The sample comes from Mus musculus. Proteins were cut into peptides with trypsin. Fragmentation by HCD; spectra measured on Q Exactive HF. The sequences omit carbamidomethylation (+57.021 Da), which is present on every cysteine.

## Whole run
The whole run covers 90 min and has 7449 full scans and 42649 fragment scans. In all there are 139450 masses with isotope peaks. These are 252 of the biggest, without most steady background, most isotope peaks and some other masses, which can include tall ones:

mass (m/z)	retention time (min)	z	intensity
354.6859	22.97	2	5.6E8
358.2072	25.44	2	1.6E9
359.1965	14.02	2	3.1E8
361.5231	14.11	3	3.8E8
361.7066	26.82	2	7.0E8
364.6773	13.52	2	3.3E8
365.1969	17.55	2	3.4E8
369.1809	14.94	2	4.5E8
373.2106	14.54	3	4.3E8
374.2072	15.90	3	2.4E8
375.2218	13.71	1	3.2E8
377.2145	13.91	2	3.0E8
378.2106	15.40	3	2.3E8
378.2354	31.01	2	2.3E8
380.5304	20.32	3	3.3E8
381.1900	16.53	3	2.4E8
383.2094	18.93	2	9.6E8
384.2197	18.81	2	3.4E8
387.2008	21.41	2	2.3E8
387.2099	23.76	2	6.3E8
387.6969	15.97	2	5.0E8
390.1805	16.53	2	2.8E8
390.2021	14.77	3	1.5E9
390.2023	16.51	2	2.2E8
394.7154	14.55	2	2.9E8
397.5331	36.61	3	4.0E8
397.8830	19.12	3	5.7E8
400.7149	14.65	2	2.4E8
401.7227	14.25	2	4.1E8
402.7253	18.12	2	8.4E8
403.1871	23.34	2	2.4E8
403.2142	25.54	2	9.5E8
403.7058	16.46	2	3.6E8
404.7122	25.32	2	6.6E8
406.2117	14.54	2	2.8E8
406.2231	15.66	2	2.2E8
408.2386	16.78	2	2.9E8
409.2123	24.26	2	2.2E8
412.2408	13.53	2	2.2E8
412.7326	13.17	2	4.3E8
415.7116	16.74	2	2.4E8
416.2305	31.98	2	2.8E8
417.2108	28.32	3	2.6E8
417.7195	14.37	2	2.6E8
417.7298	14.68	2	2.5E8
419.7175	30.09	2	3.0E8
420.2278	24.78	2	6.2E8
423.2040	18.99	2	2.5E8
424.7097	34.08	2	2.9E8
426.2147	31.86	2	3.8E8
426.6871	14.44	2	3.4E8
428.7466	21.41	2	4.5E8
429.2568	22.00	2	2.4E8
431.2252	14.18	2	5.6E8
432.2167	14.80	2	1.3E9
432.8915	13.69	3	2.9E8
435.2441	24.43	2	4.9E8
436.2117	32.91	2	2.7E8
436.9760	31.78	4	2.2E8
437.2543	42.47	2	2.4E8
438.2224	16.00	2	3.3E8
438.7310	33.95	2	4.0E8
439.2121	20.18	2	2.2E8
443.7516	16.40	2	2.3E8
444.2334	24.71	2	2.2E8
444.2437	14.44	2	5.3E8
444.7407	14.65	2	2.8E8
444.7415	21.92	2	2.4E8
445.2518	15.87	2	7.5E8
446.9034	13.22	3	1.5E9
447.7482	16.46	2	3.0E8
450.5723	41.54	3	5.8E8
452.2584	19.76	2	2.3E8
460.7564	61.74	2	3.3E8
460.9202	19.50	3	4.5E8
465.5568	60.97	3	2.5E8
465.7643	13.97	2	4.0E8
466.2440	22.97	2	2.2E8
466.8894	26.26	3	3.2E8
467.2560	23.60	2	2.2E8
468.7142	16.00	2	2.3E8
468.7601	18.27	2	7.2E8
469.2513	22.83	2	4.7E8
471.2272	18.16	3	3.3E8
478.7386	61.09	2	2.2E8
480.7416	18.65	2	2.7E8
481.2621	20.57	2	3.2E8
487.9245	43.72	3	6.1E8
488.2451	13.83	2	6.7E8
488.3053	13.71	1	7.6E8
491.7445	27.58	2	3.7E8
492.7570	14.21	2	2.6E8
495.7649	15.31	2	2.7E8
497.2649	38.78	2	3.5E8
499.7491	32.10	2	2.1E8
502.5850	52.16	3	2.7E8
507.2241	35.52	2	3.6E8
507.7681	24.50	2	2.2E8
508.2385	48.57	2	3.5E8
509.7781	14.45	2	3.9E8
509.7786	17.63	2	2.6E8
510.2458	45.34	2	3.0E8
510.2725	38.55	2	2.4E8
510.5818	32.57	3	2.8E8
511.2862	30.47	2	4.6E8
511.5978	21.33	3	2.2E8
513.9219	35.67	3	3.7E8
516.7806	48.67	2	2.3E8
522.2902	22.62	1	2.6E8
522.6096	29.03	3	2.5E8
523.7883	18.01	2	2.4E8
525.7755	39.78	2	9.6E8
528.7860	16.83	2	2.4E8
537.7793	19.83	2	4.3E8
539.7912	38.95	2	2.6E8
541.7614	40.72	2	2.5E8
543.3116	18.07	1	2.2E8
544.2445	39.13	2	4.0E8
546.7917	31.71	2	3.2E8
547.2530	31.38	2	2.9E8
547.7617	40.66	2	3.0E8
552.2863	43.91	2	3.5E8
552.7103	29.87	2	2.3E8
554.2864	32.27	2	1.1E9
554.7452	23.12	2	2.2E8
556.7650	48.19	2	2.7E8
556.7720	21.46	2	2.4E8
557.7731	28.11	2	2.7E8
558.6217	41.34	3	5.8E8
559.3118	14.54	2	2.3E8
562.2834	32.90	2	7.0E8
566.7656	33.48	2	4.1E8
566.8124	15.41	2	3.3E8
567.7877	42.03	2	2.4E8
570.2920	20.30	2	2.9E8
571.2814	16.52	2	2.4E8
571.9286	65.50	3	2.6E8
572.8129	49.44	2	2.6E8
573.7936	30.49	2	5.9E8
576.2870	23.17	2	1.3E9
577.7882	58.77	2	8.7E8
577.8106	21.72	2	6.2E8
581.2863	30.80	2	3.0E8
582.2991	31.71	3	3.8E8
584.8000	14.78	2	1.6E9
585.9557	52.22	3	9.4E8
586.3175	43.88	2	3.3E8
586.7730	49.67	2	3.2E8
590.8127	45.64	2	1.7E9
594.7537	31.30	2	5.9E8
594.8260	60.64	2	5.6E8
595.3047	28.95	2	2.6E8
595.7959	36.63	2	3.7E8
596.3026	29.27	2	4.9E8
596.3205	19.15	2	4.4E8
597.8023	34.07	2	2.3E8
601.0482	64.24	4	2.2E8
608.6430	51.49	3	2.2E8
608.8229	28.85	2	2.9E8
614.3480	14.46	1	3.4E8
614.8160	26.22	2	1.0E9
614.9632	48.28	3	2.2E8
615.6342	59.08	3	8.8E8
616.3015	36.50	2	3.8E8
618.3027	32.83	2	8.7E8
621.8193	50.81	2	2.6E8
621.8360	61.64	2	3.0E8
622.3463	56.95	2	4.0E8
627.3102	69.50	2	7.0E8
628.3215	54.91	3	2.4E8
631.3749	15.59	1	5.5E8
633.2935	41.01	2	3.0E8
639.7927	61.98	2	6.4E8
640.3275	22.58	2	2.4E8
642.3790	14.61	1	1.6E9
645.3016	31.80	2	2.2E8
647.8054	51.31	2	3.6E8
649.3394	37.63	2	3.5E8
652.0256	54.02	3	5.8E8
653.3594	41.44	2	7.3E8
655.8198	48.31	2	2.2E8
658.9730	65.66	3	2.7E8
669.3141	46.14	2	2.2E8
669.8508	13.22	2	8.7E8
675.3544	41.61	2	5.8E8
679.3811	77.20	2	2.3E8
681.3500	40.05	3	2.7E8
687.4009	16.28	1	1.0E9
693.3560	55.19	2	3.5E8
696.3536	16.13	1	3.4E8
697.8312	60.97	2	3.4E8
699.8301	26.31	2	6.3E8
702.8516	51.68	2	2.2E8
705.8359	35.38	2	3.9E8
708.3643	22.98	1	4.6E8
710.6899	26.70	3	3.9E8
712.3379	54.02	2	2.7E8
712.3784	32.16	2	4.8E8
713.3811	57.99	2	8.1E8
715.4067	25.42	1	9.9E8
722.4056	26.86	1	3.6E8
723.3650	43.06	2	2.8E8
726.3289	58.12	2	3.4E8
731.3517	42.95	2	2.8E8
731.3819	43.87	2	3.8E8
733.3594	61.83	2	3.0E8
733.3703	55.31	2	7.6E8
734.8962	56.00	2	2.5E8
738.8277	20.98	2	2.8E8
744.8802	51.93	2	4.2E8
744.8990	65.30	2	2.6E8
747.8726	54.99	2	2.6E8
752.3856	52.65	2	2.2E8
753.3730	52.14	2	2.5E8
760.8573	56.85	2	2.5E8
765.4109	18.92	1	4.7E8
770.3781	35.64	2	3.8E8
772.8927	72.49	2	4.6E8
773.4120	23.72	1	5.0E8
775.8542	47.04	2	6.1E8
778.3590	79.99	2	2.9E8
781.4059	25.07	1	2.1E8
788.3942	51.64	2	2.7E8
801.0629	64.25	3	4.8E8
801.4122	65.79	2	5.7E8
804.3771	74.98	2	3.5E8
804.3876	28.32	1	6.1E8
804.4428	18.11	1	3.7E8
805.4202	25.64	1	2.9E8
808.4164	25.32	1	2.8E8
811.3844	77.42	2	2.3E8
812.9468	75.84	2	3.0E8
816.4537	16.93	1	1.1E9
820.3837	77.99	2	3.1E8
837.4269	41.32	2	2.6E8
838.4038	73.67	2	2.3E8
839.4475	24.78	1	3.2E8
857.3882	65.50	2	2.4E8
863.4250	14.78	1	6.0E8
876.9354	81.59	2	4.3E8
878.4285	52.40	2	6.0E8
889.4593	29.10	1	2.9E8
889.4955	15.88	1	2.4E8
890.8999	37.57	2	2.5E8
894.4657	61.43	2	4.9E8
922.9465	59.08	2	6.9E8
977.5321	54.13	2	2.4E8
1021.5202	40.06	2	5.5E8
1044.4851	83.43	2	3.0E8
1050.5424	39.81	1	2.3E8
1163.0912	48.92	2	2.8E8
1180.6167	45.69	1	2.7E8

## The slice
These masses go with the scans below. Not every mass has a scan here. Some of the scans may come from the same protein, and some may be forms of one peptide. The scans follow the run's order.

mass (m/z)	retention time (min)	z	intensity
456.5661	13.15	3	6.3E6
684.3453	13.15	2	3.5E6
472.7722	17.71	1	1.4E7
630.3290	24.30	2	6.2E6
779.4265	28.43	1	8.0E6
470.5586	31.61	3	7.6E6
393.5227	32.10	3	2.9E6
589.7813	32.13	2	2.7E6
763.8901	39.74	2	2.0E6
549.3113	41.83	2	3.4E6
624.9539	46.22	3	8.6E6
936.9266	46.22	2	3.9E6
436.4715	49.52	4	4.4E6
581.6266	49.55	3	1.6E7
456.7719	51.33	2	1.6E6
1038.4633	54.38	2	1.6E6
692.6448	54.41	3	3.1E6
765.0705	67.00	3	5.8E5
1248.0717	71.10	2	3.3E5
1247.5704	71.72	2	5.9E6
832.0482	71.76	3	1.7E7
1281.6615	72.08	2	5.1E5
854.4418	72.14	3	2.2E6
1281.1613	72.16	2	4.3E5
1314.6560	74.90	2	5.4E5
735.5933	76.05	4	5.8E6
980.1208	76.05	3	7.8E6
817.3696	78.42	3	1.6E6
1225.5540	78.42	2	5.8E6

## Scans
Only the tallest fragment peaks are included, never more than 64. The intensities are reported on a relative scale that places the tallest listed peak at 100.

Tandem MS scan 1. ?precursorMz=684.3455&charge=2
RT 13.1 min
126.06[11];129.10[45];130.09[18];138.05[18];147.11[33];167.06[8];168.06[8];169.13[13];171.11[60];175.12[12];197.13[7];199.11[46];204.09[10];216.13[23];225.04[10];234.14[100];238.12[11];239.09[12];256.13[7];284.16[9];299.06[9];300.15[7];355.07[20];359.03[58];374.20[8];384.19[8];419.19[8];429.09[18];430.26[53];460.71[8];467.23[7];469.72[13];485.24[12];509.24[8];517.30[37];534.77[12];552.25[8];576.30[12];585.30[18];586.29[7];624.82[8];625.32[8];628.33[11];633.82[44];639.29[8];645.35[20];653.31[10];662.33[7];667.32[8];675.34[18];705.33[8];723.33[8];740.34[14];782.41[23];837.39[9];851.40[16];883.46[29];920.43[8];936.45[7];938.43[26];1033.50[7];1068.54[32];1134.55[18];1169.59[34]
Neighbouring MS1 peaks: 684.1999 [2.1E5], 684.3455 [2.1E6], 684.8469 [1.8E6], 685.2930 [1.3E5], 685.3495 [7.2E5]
Best candidate: TPTGQTHQSPVSK, probability 99%
Marked peaks: 129.10 y1-H2O, 130.09 y1-NH3, 147.11 y1, 169.13 int(PV-CO), 171.11 a2, 197.13 int(PV), 199.11 b2, 216.13 y2-H2O, 234.14 y2, 238.12 int(PTG-H2O), 256.13 int(PTG), 284.16 int(SPV), 300.15 b3, 384.19 int(PTGQ), 430.26 y4, 460.71 b9-H2O++, 467.23 b5-H2O, 469.72 b9++, 485.24 b5, 509.24 b10-H2O++, 517.30 y5, 534.77 y10++, 576.30 y11-H2O++, 585.30 y11++, 586.29 b6, 624.82 y12-H2O++, 625.32 y12-NH3++, 628.33 y6-NH3, 633.82 y12++, 645.35 y6, 675.34 prec-H2O++, 705.33 b7-H2O, 723.33 b7, 782.41 y7, 851.40 b8, 883.46 y8, 920.43 b9-H2O, 938.43 b9, 1068.54 y10, 1134.55 b11, 1169.59 y11

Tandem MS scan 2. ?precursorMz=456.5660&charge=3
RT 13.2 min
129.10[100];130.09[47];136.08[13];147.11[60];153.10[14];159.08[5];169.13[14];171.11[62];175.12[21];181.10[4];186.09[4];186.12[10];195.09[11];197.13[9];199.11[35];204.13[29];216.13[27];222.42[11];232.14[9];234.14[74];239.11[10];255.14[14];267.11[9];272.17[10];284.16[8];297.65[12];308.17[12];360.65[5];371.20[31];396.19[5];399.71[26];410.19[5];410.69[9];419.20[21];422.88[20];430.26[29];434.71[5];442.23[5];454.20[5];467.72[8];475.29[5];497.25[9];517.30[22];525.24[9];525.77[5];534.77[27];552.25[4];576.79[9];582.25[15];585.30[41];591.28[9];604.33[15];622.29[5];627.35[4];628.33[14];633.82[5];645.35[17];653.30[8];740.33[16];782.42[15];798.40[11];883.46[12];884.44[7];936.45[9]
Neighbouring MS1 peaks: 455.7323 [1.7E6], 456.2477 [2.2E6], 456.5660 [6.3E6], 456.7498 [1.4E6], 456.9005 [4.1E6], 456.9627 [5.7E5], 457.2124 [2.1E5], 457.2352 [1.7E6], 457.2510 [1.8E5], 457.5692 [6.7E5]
The same neutral mass as scan 1, at another charge and at about the same time. Recurring here: scan 1's y2, y4, y6, y7, y8, y10++, y11++ and y12++.
Best candidate: TPTGQTHQSPVSK, probability 99%
Marked peaks: 129.10 y1-H2O, 130.09 y1-NH3, 147.11 y1, 159.08 int(TG), 169.13 int(PV-CO), 171.11 a2, 181.10 b2-H2O, 186.09 int(GQ), 197.13 int(PV), 199.11 b2, 216.13 y2-H2O, 234.14 y2, 239.11 int(TH), 284.16 int(SPV), 422.88 y12+++, 430.26 y4, 442.23 y8++, 454.20 int(THQS), 525.77 y10-H2O++, 534.77 y10++, 585.30 y11++, 627.35 y6-H2O, 628.33 y6-NH3, 633.82 y12++, 645.35 y6, 782.42 y7, 883.46 y8

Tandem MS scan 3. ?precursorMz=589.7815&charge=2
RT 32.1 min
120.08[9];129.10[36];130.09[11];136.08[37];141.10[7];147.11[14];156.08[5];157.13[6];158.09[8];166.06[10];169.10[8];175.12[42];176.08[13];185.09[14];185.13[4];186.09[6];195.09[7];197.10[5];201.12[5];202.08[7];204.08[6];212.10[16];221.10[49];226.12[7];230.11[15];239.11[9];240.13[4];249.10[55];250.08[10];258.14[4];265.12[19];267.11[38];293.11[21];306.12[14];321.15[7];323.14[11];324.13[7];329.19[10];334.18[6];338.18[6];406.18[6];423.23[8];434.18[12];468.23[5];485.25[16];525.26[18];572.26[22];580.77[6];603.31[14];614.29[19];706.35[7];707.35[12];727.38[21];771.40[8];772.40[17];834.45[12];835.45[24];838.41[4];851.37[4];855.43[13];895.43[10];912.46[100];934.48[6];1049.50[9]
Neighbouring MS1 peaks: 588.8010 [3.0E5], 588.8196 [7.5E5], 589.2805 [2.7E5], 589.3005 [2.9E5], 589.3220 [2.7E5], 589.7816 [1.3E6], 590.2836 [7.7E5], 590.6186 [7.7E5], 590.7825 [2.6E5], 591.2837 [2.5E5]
Best candidate: EHGQIEFYR, probability 99%
Marked peaks: 120.08 Imm-F, 136.08 Imm-Y, 158.09 y1-NH3, 175.12 y1, 186.09 int(GQ), 195.09 int(HG), 239.11 a2, 249.10 b2-H2O, 267.11 b2, 306.12 b3-H2O, 321.15 y2-NH3, 323.14 int(HGQ), 324.13 b3, 338.18 y2, 434.18 b4-H2O, 468.23 y3-NH3, 485.25 y3, 525.26 y8++, 580.77 prec-H2O++, 614.29 y4, 727.38 y5, 838.41 y6-NH3, 855.43 y6, 895.43 y7-NH3, 912.46 y7, 1049.50 y8

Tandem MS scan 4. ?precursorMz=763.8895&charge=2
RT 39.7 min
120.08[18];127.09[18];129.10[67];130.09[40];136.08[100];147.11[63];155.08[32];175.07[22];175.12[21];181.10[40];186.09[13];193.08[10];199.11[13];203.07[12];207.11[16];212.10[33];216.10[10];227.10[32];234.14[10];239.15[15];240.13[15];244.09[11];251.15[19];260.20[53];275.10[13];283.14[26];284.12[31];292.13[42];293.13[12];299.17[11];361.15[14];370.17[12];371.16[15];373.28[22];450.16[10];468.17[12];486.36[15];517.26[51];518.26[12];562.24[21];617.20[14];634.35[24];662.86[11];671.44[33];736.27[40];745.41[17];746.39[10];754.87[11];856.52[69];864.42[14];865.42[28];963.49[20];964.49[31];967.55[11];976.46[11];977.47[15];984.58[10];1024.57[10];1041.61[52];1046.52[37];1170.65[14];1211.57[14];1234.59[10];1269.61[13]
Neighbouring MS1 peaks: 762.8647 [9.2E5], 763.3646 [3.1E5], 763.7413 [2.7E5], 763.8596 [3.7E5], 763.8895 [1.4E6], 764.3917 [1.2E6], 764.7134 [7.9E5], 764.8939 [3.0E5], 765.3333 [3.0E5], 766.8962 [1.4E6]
Best candidate: SDGPEGQGQGQLLIK, probability 99%
Marked peaks: 129.10 y1-H2O, 130.09 y1-NH3, 147.11 y1, 175.07 a2, 203.07 b2, 260.20 y2, 299.17 int(GQL), 373.28 y3, 468.17 b5-H2O, 486.36 y4, 634.35 y12++, 662.86 y13++, 671.44 y6, 856.52 y8, 967.55 y9-NH3, 984.58 y9, 1024.57 y10-NH3, 1041.61 y10, 1170.65 y11

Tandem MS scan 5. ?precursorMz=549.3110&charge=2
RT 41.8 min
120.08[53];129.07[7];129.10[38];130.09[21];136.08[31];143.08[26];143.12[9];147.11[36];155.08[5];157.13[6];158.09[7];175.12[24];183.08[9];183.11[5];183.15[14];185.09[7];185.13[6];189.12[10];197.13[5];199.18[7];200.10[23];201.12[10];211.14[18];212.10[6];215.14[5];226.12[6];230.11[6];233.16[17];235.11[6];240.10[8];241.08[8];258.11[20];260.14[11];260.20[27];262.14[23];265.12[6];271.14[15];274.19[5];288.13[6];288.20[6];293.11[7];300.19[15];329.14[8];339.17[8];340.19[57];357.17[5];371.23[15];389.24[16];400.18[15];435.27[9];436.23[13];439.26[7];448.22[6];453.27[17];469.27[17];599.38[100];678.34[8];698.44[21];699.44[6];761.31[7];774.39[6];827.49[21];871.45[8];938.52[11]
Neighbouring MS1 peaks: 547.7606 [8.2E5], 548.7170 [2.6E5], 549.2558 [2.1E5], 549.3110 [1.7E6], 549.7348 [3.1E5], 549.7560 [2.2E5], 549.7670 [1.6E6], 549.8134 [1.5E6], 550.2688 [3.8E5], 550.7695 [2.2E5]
Best candidate: AAQEVPIEIK, probability 99%
Marked peaks: 129.10 y1-H2O, 130.09 y1-NH3, 143.08 b2, 147.11 y1, 260.20 y2, 271.14 b3, 300.19 y5++, 329.14 int(AQE), 339.17 int(QEV-H2O), 340.19 int(PIE), 357.17 int(QEV), 371.23 y3-H2O, 389.24 y3, 400.18 b4, 439.26 int(EVPI), 453.27 int(PIEI), 469.27 y8-H2O++, 599.38 y5, 698.44 y6, 827.49 y7, 938.52 y8-NH3

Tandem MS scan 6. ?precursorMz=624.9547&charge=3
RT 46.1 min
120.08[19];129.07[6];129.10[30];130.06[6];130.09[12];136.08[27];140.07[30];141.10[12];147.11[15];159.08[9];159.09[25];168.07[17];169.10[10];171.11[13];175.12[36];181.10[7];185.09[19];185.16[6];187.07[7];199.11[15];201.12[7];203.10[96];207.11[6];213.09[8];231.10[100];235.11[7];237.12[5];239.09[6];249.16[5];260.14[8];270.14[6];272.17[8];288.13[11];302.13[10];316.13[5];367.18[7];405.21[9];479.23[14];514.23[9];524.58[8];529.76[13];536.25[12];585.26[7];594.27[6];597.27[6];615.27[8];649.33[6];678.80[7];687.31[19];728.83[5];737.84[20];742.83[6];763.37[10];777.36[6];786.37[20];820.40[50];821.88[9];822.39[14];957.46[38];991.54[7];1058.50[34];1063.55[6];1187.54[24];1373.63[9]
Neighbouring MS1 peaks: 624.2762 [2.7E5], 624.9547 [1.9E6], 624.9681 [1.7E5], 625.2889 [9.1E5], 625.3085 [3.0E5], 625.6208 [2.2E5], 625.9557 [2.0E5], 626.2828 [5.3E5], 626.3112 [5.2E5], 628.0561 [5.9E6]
Best candidate: TEAPTWETHGNLMTER, probability 99%
Marked peaks: 141.10 int(AP-CO), 159.09 Imm-W, 169.10 int(AP), 171.11 int(PT-CO), 175.12 y1, 181.10 int(PT-H2O), 199.11 int(PT), 203.10 a2, 213.09 b2-H2O, 231.10 b2, 260.14 int(TW-CO), 270.14 int(APT), 288.13 int(TW), 302.13 b3, 316.13 int(WE), 405.21 y3, 479.23 y8++, 514.23 int(PTWE), 524.58 y13+++, 529.76 y9++, 536.25 y4, 594.27 y10++, 649.33 y5, 678.80 y11-NH3++, 687.31 y11++, 728.83 y12-H2O++, 737.84 y12++, 763.37 y6, 777.36 y13-H2O++, 786.37 y13++, 820.40 y7, 821.88 y14++, 957.46 y8, 1058.50 y9, 1187.54 y10, 1373.63 y11

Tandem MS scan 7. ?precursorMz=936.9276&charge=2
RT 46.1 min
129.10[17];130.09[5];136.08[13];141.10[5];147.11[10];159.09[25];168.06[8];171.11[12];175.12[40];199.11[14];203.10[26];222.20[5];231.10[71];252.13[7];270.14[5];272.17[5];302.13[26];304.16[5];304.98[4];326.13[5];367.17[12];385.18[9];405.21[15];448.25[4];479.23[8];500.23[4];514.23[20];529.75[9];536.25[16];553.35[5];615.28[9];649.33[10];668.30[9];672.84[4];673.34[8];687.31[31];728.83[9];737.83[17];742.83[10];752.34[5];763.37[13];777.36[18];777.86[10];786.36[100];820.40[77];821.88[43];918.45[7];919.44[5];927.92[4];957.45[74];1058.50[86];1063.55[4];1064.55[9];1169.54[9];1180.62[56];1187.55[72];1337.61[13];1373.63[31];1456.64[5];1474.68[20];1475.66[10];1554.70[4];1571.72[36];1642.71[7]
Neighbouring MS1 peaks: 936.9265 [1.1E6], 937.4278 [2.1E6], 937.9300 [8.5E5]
The same neutral mass as scan 6, in a different charge state and at about the same time. The peaks in common include that scan's y9, y9++, y10, y11, y11++, y12++, y13++ and y14++.
Best candidate: TEAPTWETHGNLMTER, probability 99%
Marked peaks: 159.09 Imm-W, 171.11 int(PT-CO), 175.12 y1, 199.11 int(PT), 203.10 a2, 231.10 b2, 252.13 int(APT-H2O), 270.14 int(APT), 302.13 b3, 304.16 y2, 405.21 y3, 479.23 y8++, 500.23 b5, 514.23 int(PTWE), 529.75 y9++, 536.25 y4, 615.28 int(PTWET), 649.33 y5, 668.30 b6-H2O, 687.31 y11++, 728.83 y12-H2O++, 737.83 y12++, 752.34 int(PTWETH), 763.37 y6, 777.36 y13-H2O++, 777.86 y13-NH3++, 786.36 y13++, 820.40 y7, 821.88 y14++, 927.92 prec-H2O++, 957.45 y8, 1058.50 y9, 1169.54 y10-H2O, 1187.55 y10, 1337.61 b12, 1373.63 y11, 1474.68 y12, 1554.70 y13-NH3, 1571.72 y13

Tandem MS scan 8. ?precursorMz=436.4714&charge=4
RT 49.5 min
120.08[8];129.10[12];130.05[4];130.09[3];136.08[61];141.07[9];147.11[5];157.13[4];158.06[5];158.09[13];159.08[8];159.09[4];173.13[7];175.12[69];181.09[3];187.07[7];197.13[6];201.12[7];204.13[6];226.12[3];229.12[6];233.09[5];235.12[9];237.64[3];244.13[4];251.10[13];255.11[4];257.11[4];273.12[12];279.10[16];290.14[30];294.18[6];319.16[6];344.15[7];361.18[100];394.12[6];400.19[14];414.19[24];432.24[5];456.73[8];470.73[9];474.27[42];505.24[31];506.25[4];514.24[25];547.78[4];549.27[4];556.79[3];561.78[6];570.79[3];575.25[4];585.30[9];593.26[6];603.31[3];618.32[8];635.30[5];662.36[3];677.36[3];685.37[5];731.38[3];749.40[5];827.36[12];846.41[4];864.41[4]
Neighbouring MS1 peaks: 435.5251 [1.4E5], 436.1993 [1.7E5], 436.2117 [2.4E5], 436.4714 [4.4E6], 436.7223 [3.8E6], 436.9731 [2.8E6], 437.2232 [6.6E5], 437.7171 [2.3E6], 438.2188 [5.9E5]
Best candidate: YDDKAPHLSLELADR, probability 99%
Marked peaks: 136.08 Imm-Y, 158.09 y1-NH3, 159.08 int(AD-CO), 173.13 int(LS-CO), 175.12 y1, 181.09 y3++, 187.07 int(AD), 201.12 int(LS), 235.12 int(PH), 237.64 y4++, 244.13 int(DK), 251.10 a2, 273.12 y2-NH3, 279.10 b2, 290.14 y2, 344.15 y3-NH3, 361.18 y3, 394.12 b3, 414.19 b7++, 470.73 b8++, 474.27 y4, 505.24 b9-H2O++, 514.24 b9++, 561.78 b10-H2O++, 570.79 b10++, 575.25 b5-H2O, 585.30 y5-H2O, 593.26 b5, 603.31 y5, 635.30 b11++, 677.36 int(PHLSLE), 827.36 b7

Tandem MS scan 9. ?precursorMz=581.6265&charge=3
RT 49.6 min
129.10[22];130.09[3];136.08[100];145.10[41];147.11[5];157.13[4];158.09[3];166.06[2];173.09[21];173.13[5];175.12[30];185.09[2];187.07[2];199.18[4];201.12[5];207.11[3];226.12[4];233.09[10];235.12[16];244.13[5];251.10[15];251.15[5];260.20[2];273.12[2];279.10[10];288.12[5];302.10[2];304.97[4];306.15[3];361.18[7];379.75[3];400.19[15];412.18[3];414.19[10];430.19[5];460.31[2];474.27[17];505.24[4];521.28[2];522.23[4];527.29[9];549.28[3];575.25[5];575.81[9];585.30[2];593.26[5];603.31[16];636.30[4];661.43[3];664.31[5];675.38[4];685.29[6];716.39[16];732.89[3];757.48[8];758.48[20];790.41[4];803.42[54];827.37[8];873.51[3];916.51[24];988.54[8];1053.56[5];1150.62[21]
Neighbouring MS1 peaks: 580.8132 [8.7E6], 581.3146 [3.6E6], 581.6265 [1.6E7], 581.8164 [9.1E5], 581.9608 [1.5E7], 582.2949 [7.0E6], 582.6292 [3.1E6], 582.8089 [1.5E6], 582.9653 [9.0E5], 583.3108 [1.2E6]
Same neutral mass as scan 8, at another charge and at about the same time. The peaks in common include that scan's b2, b5, b7, b7++, y1, y3, y4 and y5.
Best candidate: YDDKAPHLSLELADR, probability 99%
Marked peaks: 136.08 Imm-Y, 158.09 y1-NH3, 173.13 int(LS-CO), 175.12 y1, 187.07 int(AD), 201.12 int(LS), 235.12 int(PH), 244.13 int(DK), 251.10 a2, 251.15 int(HL), 273.12 y2-NH3, 279.10 b2, 306.15 int(APH), 361.18 y3, 414.19 b7++, 430.19 int(DDKA), 474.27 y4, 505.24 b9-H2O++, 527.29 y9++, 575.25 b5-H2O, 575.81 y10++, 585.30 y5-H2O, 593.26 b5, 603.31 y5, 675.38 y12++, 716.39 y6, 732.89 y13++, 790.41 y14++, 803.42 y7, 827.37 b7, 916.51 y8, 1053.56 y9, 1150.62 y10

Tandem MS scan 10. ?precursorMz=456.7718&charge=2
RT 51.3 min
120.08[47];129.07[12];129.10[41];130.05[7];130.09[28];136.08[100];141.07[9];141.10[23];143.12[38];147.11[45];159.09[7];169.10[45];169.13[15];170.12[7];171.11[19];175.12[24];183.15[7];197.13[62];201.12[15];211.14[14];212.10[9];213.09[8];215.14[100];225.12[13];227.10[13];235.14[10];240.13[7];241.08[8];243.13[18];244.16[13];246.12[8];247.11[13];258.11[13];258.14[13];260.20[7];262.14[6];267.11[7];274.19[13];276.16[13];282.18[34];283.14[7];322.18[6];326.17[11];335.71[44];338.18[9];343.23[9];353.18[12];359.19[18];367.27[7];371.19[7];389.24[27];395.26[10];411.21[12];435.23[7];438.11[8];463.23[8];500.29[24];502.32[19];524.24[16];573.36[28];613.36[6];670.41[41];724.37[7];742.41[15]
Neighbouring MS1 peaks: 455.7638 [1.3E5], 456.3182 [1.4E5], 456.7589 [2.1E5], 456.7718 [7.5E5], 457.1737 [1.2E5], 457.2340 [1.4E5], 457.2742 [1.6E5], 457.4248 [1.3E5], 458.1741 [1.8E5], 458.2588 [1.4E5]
Best candidate: ELPAILEK, probability 99%
Marked peaks: 129.10 y1-H2O, 130.09 y1-NH3, 147.11 y1, 215.14 a2, 225.12 b2-H2O, 243.13 b2, 258.14 y2-H2O, 276.16 y2, 282.18 int(LPA), 322.18 b3-H2O, 335.71 y6++, 389.24 y3, 395.26 int(LPAI), 502.32 y4, 573.36 y5, 670.41 y6

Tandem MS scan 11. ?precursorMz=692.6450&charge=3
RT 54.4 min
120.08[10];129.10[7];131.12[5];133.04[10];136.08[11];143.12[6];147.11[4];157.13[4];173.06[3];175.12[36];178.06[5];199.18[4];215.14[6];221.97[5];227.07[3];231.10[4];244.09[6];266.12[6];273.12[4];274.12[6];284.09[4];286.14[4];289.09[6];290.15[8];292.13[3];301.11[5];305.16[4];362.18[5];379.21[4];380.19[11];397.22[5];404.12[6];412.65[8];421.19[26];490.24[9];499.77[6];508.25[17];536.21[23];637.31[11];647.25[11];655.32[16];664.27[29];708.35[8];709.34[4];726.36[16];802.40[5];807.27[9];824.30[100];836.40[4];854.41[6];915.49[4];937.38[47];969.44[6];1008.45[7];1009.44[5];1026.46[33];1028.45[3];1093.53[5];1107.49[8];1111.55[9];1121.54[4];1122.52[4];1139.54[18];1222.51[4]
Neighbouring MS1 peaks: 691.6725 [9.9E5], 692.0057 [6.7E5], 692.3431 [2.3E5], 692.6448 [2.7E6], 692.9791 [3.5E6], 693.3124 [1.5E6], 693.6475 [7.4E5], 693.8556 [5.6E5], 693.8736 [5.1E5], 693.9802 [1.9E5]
Best candidate: ELHQFAQDGLICQDMDR, probability 99%
Marked peaks: 120.08 Imm-F, 133.04 Imm-C(cam), 173.06 int(DG), 175.12 y1, 215.14 a2, 244.09 int(QD), 266.12 int(HQ), 273.12 y2-NH3, 274.12 int(IC), 286.14 int(DGL), 289.09 int(CQ), 290.15 y2, 301.11 int(QDG), 362.18 b3-H2O, 379.21 int(LHQ), 380.19 b3, 412.65 y6++, 421.19 y3, 490.24 b4-H2O, 508.25 b4, 536.21 y4, 637.31 b5-H2O, 647.25 y5-NH3, 655.32 b5, 664.27 y5, 708.35 b6-H2O, 726.36 b6, 807.27 y6-NH3, 824.30 y6, 836.40 b7-H2O, 854.41 b7, 937.38 y7, 969.44 b8, 1008.45 b9-H2O, 1009.44 b9-NH3, 1026.46 b9, 1107.49 y9, 1111.55 a10, 1121.54 b10-H2O, 1122.52 b10-NH3, 1139.54 b10, 1222.51 y10

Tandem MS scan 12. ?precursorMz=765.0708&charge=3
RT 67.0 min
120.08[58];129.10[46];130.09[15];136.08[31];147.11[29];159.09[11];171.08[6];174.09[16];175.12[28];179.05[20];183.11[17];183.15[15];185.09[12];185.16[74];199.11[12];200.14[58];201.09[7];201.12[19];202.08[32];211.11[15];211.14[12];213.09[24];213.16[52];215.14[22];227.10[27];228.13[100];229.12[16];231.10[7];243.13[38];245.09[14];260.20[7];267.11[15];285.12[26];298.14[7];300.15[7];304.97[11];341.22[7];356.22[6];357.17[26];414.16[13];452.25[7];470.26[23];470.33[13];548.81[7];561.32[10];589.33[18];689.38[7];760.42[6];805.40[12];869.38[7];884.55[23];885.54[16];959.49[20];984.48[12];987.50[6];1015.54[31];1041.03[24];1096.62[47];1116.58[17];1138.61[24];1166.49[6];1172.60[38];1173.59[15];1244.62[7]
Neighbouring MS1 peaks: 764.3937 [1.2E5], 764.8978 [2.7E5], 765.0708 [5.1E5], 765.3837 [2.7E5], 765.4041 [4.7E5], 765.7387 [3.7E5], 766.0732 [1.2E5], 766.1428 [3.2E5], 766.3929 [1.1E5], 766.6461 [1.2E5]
Best candidate: IVLSEELAGHQTPITDIATER, probability 90%
Marked peaks: 175.12 y1, 185.16 a2, 213.16 b2, 300.15 int(DIA), 589.33 y5, 805.40 y7, 984.48 y18++, 1015.54 y9, 1041.03 y19++, 1116.58 y10, 1244.62 y11

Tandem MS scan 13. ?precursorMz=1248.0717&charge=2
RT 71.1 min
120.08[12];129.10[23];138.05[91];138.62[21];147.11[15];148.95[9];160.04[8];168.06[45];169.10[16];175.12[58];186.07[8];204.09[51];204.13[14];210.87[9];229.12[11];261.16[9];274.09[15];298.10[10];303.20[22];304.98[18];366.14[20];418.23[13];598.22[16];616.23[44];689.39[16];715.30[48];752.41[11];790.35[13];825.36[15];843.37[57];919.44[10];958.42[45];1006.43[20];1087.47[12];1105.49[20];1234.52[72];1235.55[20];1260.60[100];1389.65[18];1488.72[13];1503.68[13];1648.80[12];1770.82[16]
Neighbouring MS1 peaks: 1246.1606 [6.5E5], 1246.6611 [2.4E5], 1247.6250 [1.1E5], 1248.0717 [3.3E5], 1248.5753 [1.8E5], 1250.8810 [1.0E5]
Best candidate: ESFHDVQYVEPPFDDSIADVGK via the M+1 peak, probability 99%
Marked peaks: 120.08 Imm-F, 129.10 y1-H2O, 147.11 y1, 204.13 y2, 229.12 int(VE), 303.20 y3, 418.23 y4, 598.22 b5-H2O, 616.23 b5, 689.39 y7, 715.30 b6, 825.36 b7-H2O, 843.37 b7, 919.44 y9, 1006.43 b8, 1087.47 b9-H2O, 1105.49 b9, 1234.52 b10, 1260.60 y12, 1389.65 y13, 1488.72 y14

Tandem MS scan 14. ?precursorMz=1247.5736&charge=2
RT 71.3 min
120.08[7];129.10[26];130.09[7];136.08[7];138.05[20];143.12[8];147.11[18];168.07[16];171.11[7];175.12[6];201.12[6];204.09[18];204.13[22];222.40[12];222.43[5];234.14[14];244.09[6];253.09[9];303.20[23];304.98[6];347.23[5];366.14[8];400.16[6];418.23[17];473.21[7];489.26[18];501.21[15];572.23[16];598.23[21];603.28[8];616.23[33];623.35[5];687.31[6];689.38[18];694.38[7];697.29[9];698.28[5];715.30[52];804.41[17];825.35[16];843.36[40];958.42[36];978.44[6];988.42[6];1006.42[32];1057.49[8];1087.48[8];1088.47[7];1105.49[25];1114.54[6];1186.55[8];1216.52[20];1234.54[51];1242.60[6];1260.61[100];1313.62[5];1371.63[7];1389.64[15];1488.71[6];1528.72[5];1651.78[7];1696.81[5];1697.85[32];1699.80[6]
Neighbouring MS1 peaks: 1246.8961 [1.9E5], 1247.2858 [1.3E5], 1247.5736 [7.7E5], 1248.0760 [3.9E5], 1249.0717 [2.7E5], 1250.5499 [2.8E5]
Best candidate: ESFHDVQYVEPPFDDSIADVGK, probability 99%
Marked peaks: 120.08 Imm-F, 129.10 y1-H2O, 130.09 y1-NH3, 136.08 Imm-Y, 147.11 y1, 201.12 int(SI), 204.13 y2, 253.09 int(HD), 303.20 y3, 400.16 int(FHD), 418.23 y4, 473.21 a4, 489.26 y5, 501.21 b4, 572.23 int(PPFDD), 598.23 b5-H2O, 616.23 b5, 687.31 a6, 689.38 y7, 697.29 b6-H2O, 715.30 b6, 804.41 y8, 825.35 b7-H2O, 843.36 b7, 988.42 b8-H2O, 1006.42 b8, 1057.49 y19-NH3++, 1087.48 b9-H2O, 1088.47 b9-NH3, 1105.49 b9, 1216.52 b10-H2O, 1234.54 b10, 1242.60 y12-H2O, 1260.61 y12, 1371.63 y13-H2O, 1389.64 y13, 1488.71 y14, 1651.78 y15

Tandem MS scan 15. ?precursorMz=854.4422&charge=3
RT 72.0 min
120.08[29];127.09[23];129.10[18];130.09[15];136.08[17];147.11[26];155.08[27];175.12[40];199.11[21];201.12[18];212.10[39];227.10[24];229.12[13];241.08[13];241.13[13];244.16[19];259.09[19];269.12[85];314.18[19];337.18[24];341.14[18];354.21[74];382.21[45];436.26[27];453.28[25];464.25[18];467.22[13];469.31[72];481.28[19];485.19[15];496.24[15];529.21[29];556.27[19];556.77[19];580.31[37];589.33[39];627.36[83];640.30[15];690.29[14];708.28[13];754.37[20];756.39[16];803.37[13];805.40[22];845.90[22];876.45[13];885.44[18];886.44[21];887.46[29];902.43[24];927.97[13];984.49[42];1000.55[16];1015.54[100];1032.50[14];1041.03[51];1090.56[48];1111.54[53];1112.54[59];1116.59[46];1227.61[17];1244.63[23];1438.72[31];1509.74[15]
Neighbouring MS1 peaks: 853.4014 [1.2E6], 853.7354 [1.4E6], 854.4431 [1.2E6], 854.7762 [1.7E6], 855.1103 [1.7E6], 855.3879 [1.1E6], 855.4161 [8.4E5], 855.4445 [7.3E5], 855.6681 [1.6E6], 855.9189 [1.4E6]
Relative to scan 12, the neutral mass is about 268.11 Da heavier. Recurring here: that scan's y1, y5, y7, y9, y10, y11, y18++ and y19++. Shifted by that mass: that scan's b2 to 481.28 (b5 here).
Best candidate: GPNIVLSEELAGHQTPITDIATER, probability 99%
Marked peaks: 127.09 a2, 155.08 b2, 175.12 y1, 241.13 a3, 269.12 b3, 354.21 a4, 382.21 b4, 453.28 a5, 464.25 b5-NH3, 481.28 b5, 589.33 y5, 805.40 y7, 876.45 y16++, 984.49 y18++, 1015.54 y9, 1032.50 y19-NH3++, 1041.03 y19++, 1090.56 y20++, 1116.59 y10, 1227.61 y11-NH3, 1244.63 y11, 1438.72 y13, 1509.74 y14

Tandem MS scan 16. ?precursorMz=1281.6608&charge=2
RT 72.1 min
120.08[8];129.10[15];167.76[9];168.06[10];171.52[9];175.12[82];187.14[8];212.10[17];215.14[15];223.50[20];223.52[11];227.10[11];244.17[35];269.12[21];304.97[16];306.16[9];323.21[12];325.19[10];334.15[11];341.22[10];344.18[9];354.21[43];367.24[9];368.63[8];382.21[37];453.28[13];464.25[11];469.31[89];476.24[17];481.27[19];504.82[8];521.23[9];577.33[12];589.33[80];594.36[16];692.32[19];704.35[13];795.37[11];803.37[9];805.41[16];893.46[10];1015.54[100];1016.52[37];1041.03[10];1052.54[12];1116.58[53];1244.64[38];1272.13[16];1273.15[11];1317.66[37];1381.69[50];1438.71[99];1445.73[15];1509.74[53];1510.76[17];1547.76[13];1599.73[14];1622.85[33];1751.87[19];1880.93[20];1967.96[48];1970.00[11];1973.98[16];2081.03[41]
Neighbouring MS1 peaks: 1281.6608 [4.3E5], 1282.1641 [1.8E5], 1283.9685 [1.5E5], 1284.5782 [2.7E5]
Best candidate: GPNIVLSEELAGHQTPITDIATER via the M+1 peak, probability 99%
Marked peaks: 175.12 y1, 187.14 int(IT-CO), 212.10 int(PN), 215.14 int(IT), 269.12 b3, 325.19 int(PNI), 354.21 a4, 382.21 b4, 453.28 a5, 464.25 b5-NH3, 476.24 y4, 481.27 b5, 577.33 b6-NH3, 589.33 y5, 594.36 b6, 704.35 y6, 805.41 y7, 1015.54 y9, 1041.03 y19++, 1052.54 b10, 1116.58 y10, 1244.64 y11, 1272.13 prec-H2O++, 1317.66 b13, 1381.69 y12, 1438.71 y13, 1445.73 b14, 1509.74 y14, 1622.85 y15, 1751.87 y16, 1880.93 y17, 1967.96 y18, 2081.03 y19

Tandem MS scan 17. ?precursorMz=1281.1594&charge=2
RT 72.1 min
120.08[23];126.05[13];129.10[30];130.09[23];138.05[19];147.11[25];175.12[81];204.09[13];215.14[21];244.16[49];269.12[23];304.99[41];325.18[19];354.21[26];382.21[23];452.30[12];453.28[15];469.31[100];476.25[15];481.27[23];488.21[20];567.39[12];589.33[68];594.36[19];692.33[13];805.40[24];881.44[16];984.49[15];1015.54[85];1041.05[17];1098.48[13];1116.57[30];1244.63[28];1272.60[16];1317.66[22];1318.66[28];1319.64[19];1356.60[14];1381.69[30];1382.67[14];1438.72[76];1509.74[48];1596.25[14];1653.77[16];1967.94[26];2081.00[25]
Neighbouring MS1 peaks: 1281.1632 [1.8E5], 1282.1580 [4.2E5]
Same neutral mass as scan 15, at another charge and at about the same time. Shared peaks include that scan's y7, y9, y10, y11, y13, y14, y18++ and y19++.
Best candidate: GPNIVLSEELAGHQTPITDIATER, probability 99%
Marked peaks: 175.12 y1, 215.14 int(IT), 269.12 b3, 325.18 int(PNI), 354.21 a4, 382.21 b4, 453.28 a5, 476.25 y4, 481.27 b5, 589.33 y5, 594.36 b6, 805.40 y7, 984.49 y18++, 1015.54 y9, 1041.05 y19++, 1116.57 y10, 1244.63 y11, 1317.66 b13, 1318.66 b13 isotope, 1381.69 y12, 1438.72 y13, 1509.74 y14, 1967.94 y18, 2081.00 y19

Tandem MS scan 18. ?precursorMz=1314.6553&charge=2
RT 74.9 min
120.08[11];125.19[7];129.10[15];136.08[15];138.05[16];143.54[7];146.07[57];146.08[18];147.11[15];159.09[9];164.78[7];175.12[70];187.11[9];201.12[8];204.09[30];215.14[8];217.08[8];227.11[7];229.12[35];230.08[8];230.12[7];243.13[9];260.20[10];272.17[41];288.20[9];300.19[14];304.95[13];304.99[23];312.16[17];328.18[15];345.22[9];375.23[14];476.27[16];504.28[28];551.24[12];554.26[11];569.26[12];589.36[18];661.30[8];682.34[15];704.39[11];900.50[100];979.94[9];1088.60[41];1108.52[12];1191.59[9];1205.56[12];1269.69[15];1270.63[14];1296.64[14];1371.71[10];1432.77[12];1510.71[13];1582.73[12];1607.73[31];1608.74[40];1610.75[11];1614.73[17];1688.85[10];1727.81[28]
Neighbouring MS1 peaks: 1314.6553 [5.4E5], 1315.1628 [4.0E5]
Best candidate: SVILEGDQEHSYGAQIPVDLSELK via the M+1 peak, probability 99%
Marked peaks: 129.10 y1-H2O, 136.08 Imm-Y, 147.11 y1, 187.11 b2, 260.20 y2, 300.19 b3, 312.16 int(PVD), 328.18 int(VDL), 476.27 y4, 589.36 y5, 704.39 y6, 900.50 y8, 1108.52 b10, 1269.69 y12, 1270.63 y23++, 1432.77 y13, 1614.73 b15, 1727.81 b16

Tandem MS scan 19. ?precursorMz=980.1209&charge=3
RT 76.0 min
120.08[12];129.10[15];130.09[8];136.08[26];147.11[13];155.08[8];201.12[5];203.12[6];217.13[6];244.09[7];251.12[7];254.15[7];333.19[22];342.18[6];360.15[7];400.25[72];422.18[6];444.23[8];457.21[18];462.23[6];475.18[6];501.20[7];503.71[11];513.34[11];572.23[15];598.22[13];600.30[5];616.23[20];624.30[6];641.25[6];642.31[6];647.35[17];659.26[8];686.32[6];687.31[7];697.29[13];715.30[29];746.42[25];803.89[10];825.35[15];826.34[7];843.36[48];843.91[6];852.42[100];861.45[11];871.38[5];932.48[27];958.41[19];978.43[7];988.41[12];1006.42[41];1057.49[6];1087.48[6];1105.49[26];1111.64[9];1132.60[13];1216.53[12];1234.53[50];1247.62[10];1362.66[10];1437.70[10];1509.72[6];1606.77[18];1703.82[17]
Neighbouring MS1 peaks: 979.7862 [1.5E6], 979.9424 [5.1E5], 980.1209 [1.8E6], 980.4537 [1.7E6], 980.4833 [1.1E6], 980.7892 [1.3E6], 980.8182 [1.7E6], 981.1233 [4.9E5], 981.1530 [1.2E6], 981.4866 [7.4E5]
Best candidate: ESFHDVQYVEPPFDDSIADVGKEWK via the M+1 peak, probability 99%
Marked peaks: 120.08 Imm-F, 129.10 y1-H2O, 130.09 y1-NH3, 136.08 Imm-Y, 147.11 y1, 201.12 int(SI), 333.19 y2, 342.18 int(PPF), 360.15 int(PFD), 422.18 b7++, 444.23 y3-H2O, 457.21 int(PPFD), 462.23 y3, 475.18 int(PFDD), 501.20 b4, 503.71 b8++, 572.23 int(PPFDD), 598.22 b5-H2O, 616.23 b5, 647.35 y5, 659.26 int(PPFDDS), 687.31 a6, 697.29 b6-H2O, 715.30 b6, 746.42 y6, 803.89 y14++, 825.35 b7-H2O, 826.34 b7-NH3, 843.36 b7, 843.91 y15-NH3++, 852.42 y15++, 861.45 y7, 932.48 y8, 978.43 a8, 988.41 b8-H2O, 1006.42 b8, 1087.48 b9-H2O, 1105.49 b9, 1132.60 y10, 1216.53 b10-H2O, 1234.53 b10, 1247.62 y11, 1362.66 y12, 1509.72 y13, 1606.77 y14, 1703.82 y15

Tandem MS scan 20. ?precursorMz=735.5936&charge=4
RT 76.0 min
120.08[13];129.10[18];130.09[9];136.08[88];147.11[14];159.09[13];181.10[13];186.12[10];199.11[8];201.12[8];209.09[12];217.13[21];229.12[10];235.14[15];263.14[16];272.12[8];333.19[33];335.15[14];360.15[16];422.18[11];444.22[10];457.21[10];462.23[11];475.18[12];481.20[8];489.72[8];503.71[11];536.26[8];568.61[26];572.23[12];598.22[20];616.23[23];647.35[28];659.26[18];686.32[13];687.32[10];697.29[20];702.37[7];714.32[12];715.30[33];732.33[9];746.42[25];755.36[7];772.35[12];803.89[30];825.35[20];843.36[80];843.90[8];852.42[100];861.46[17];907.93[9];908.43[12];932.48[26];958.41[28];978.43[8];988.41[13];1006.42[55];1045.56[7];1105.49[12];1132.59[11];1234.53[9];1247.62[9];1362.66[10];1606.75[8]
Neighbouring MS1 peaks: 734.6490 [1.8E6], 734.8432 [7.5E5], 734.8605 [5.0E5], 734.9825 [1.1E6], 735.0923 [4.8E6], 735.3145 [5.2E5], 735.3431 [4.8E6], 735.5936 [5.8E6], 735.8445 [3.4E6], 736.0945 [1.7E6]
Best candidate: ESFHDVQYVEPPFDDSIADVGKEWK via the M+2 peak, probability 99%
Marked peaks: 120.08 Imm-F, 129.10 y1-H2O, 130.09 y1-NH3, 136.08 Imm-Y, 147.11 y1, 159.09 Imm-W, 186.12 int(GK), 201.12 int(SI), 229.12 int(VE), 235.14 int(YV-CO), 263.14 int(YV), 272.12 int(DVG), 333.19 y2, 360.15 int(PFD), 422.18 b7++, 444.22 y3-H2O, 457.21 int(PPFD), 462.23 y3, 475.18 int(PFDD), 503.71 b8++, 536.26 y14+++, 568.61 y15+++, 572.23 int(PPFDD), 598.22 b5-H2O, 616.23 b5, 647.35 y5, 659.26 int(PPFDDS), 697.29 b6-H2O, 715.30 b6, 746.42 y6, 755.36 y13++, 803.89 y14++, 825.35 b7-H2O, 843.36 b7, 843.90 y15-NH3++, 852.42 y15++, 907.93 y16-H2O++, 908.43 y16-H2O++ isotope, 932.48 y8, 978.43 a8, 988.41 b8-H2O, 1006.42 b8, 1045.56 y9, 1105.49 b9, 1132.59 y10, 1234.53 b10, 1247.62 y11, 1362.66 y12

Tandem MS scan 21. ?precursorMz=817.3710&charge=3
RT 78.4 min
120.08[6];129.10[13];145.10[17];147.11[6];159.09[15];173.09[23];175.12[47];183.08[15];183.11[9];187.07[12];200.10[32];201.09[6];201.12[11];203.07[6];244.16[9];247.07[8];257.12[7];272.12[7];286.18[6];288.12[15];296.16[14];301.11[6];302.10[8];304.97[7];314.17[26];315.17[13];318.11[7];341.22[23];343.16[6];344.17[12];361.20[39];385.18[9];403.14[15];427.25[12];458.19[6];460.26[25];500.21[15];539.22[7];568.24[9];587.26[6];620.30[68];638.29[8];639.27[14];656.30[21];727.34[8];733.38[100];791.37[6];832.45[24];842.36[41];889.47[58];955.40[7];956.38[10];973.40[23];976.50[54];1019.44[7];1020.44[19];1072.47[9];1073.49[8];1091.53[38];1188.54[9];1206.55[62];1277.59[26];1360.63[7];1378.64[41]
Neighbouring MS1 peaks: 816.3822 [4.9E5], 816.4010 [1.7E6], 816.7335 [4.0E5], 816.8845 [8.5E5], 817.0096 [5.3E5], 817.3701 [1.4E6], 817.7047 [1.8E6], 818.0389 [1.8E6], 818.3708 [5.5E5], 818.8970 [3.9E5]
Best candidate: AQGQDGVADMVTADDSGVLCVWR, probability 99%
Marked peaks: 145.10 int(TA-CO), 159.09 Imm-W, 173.09 int(TA), 175.12 y1, 183.08 b2-NH3, 183.11 int(VT-H2O), 187.07 int(AD), 200.10 b2, 201.12 int(VT), 203.07 int(DS), 247.07 int(DM), 257.12 b3, 272.12 int(DGV), 288.12 int(TAD), 301.11 int(GQD), 302.10 int(ADD), 318.11 int(ADM), 343.16 int(DGVA), 344.17 y2-NH3, 361.20 y2, 385.18 b4, 403.14 int(TADD), 460.26 y3, 500.21 b5, 539.22 b6-H2O, 620.30 y4, 638.29 b7-H2O, 639.27 b7-NH3, 656.30 b7, 727.34 b8, 733.38 y5, 832.45 y6, 842.36 b9, 889.47 y7, 956.38 b10-NH3, 973.40 b10, 976.50 y8, 1072.47 b11, 1091.53 y9, 1188.54 y10-H2O, 1206.55 y10, 1277.59 y11, 1360.63 y12-H2O, 1378.64 y12

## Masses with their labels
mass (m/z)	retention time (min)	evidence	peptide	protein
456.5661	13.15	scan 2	TPTGQTHQSPVSK	Dynlt2a1
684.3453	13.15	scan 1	TPTGQTHQSPVSK	Dynlt2a1
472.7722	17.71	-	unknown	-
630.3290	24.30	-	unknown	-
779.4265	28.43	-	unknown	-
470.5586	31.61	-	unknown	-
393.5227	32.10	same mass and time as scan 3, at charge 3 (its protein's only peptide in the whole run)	EHGQIEFYR	Vps36 (rests on one peptide)
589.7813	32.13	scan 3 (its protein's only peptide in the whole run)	EHGQIEFYR	Vps36 (rests on one peptide)
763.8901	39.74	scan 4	SDGPEGQGQGQLLIK	Nup188
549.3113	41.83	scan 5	AAQEVPIEIK	Acot8
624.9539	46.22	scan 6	TEAPTWETHGNLMTER	Nup188
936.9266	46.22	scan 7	TEAPTWETHGNLMTER	Nup188
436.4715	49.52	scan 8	YDDKAPHLSLELADR	Dynlt2a1
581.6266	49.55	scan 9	YDDKAPHLSLELADR	Dynlt2a1
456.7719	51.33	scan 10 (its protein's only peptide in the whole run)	ELPAILEK	Rxylt1 (rests on one peptide)
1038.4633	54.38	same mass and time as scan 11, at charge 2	ELHQFAQDGLICQDMDR	Nup188
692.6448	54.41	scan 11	ELHQFAQDGLICQDMDR	Nup188
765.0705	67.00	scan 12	IVLSEELAGHQTPITDIATER	Wdr54
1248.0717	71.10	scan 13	ESFHDVQYVEPPFDDSIADVGK via the M+1 peak	Dynlt2a1
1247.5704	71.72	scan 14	ESFHDVQYVEPPFDDSIADVGK	Dynlt2a1
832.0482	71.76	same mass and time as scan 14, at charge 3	ESFHDVQYVEPPFDDSIADVGK	Dynlt2a1
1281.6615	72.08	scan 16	GPNIVLSEELAGHQTPITDIATER via the M+1 peak	Wdr54
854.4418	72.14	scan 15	GPNIVLSEELAGHQTPITDIATER	Wdr54
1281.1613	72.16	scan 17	GPNIVLSEELAGHQTPITDIATER	Wdr54
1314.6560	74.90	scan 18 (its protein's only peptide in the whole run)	SVILEGDQEHSYGAQIPVDLSELK via the M+1 peak	Pola2 (rests on one peptide)
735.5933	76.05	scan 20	ESFHDVQYVEPPFDDSIADVGKEWK via the M+2 peak	Dynlt2a1
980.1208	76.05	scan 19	ESFHDVQYVEPPFDDSIADVGKEWK via the M+1 peak	Dynlt2a1
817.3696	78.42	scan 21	AQGQDGVADMVTADDSGVLCVWR	Wdr54
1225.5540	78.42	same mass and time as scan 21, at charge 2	AQGQDGVADMVTADDSGVLCVWR	Wdr54

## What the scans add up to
- Scans 1, 2, 8, 9, 13, 14, 19 and 20: 4 peptides of Dynein light chain Tctex-type 2A1 (Dynlt2a1, A0A0R4J284). These scans cover residues 10-22, 45-69 and 111-125 of its 191 residues.
- Scans 4, 6, 7 and 11: 3 peptides of Nucleoporin NUP188 (Nup188, Q6ZQH8). These scans cover residues 183-198, 292-308 and 798-812 of its 1759 residues.
- Scans 12, 15, 16, 17 and 21: 3 peptides of WD repeat-containing protein 54 (Wdr54, Q9R0D8). These scans cover residues 151-197 of its 334 residues.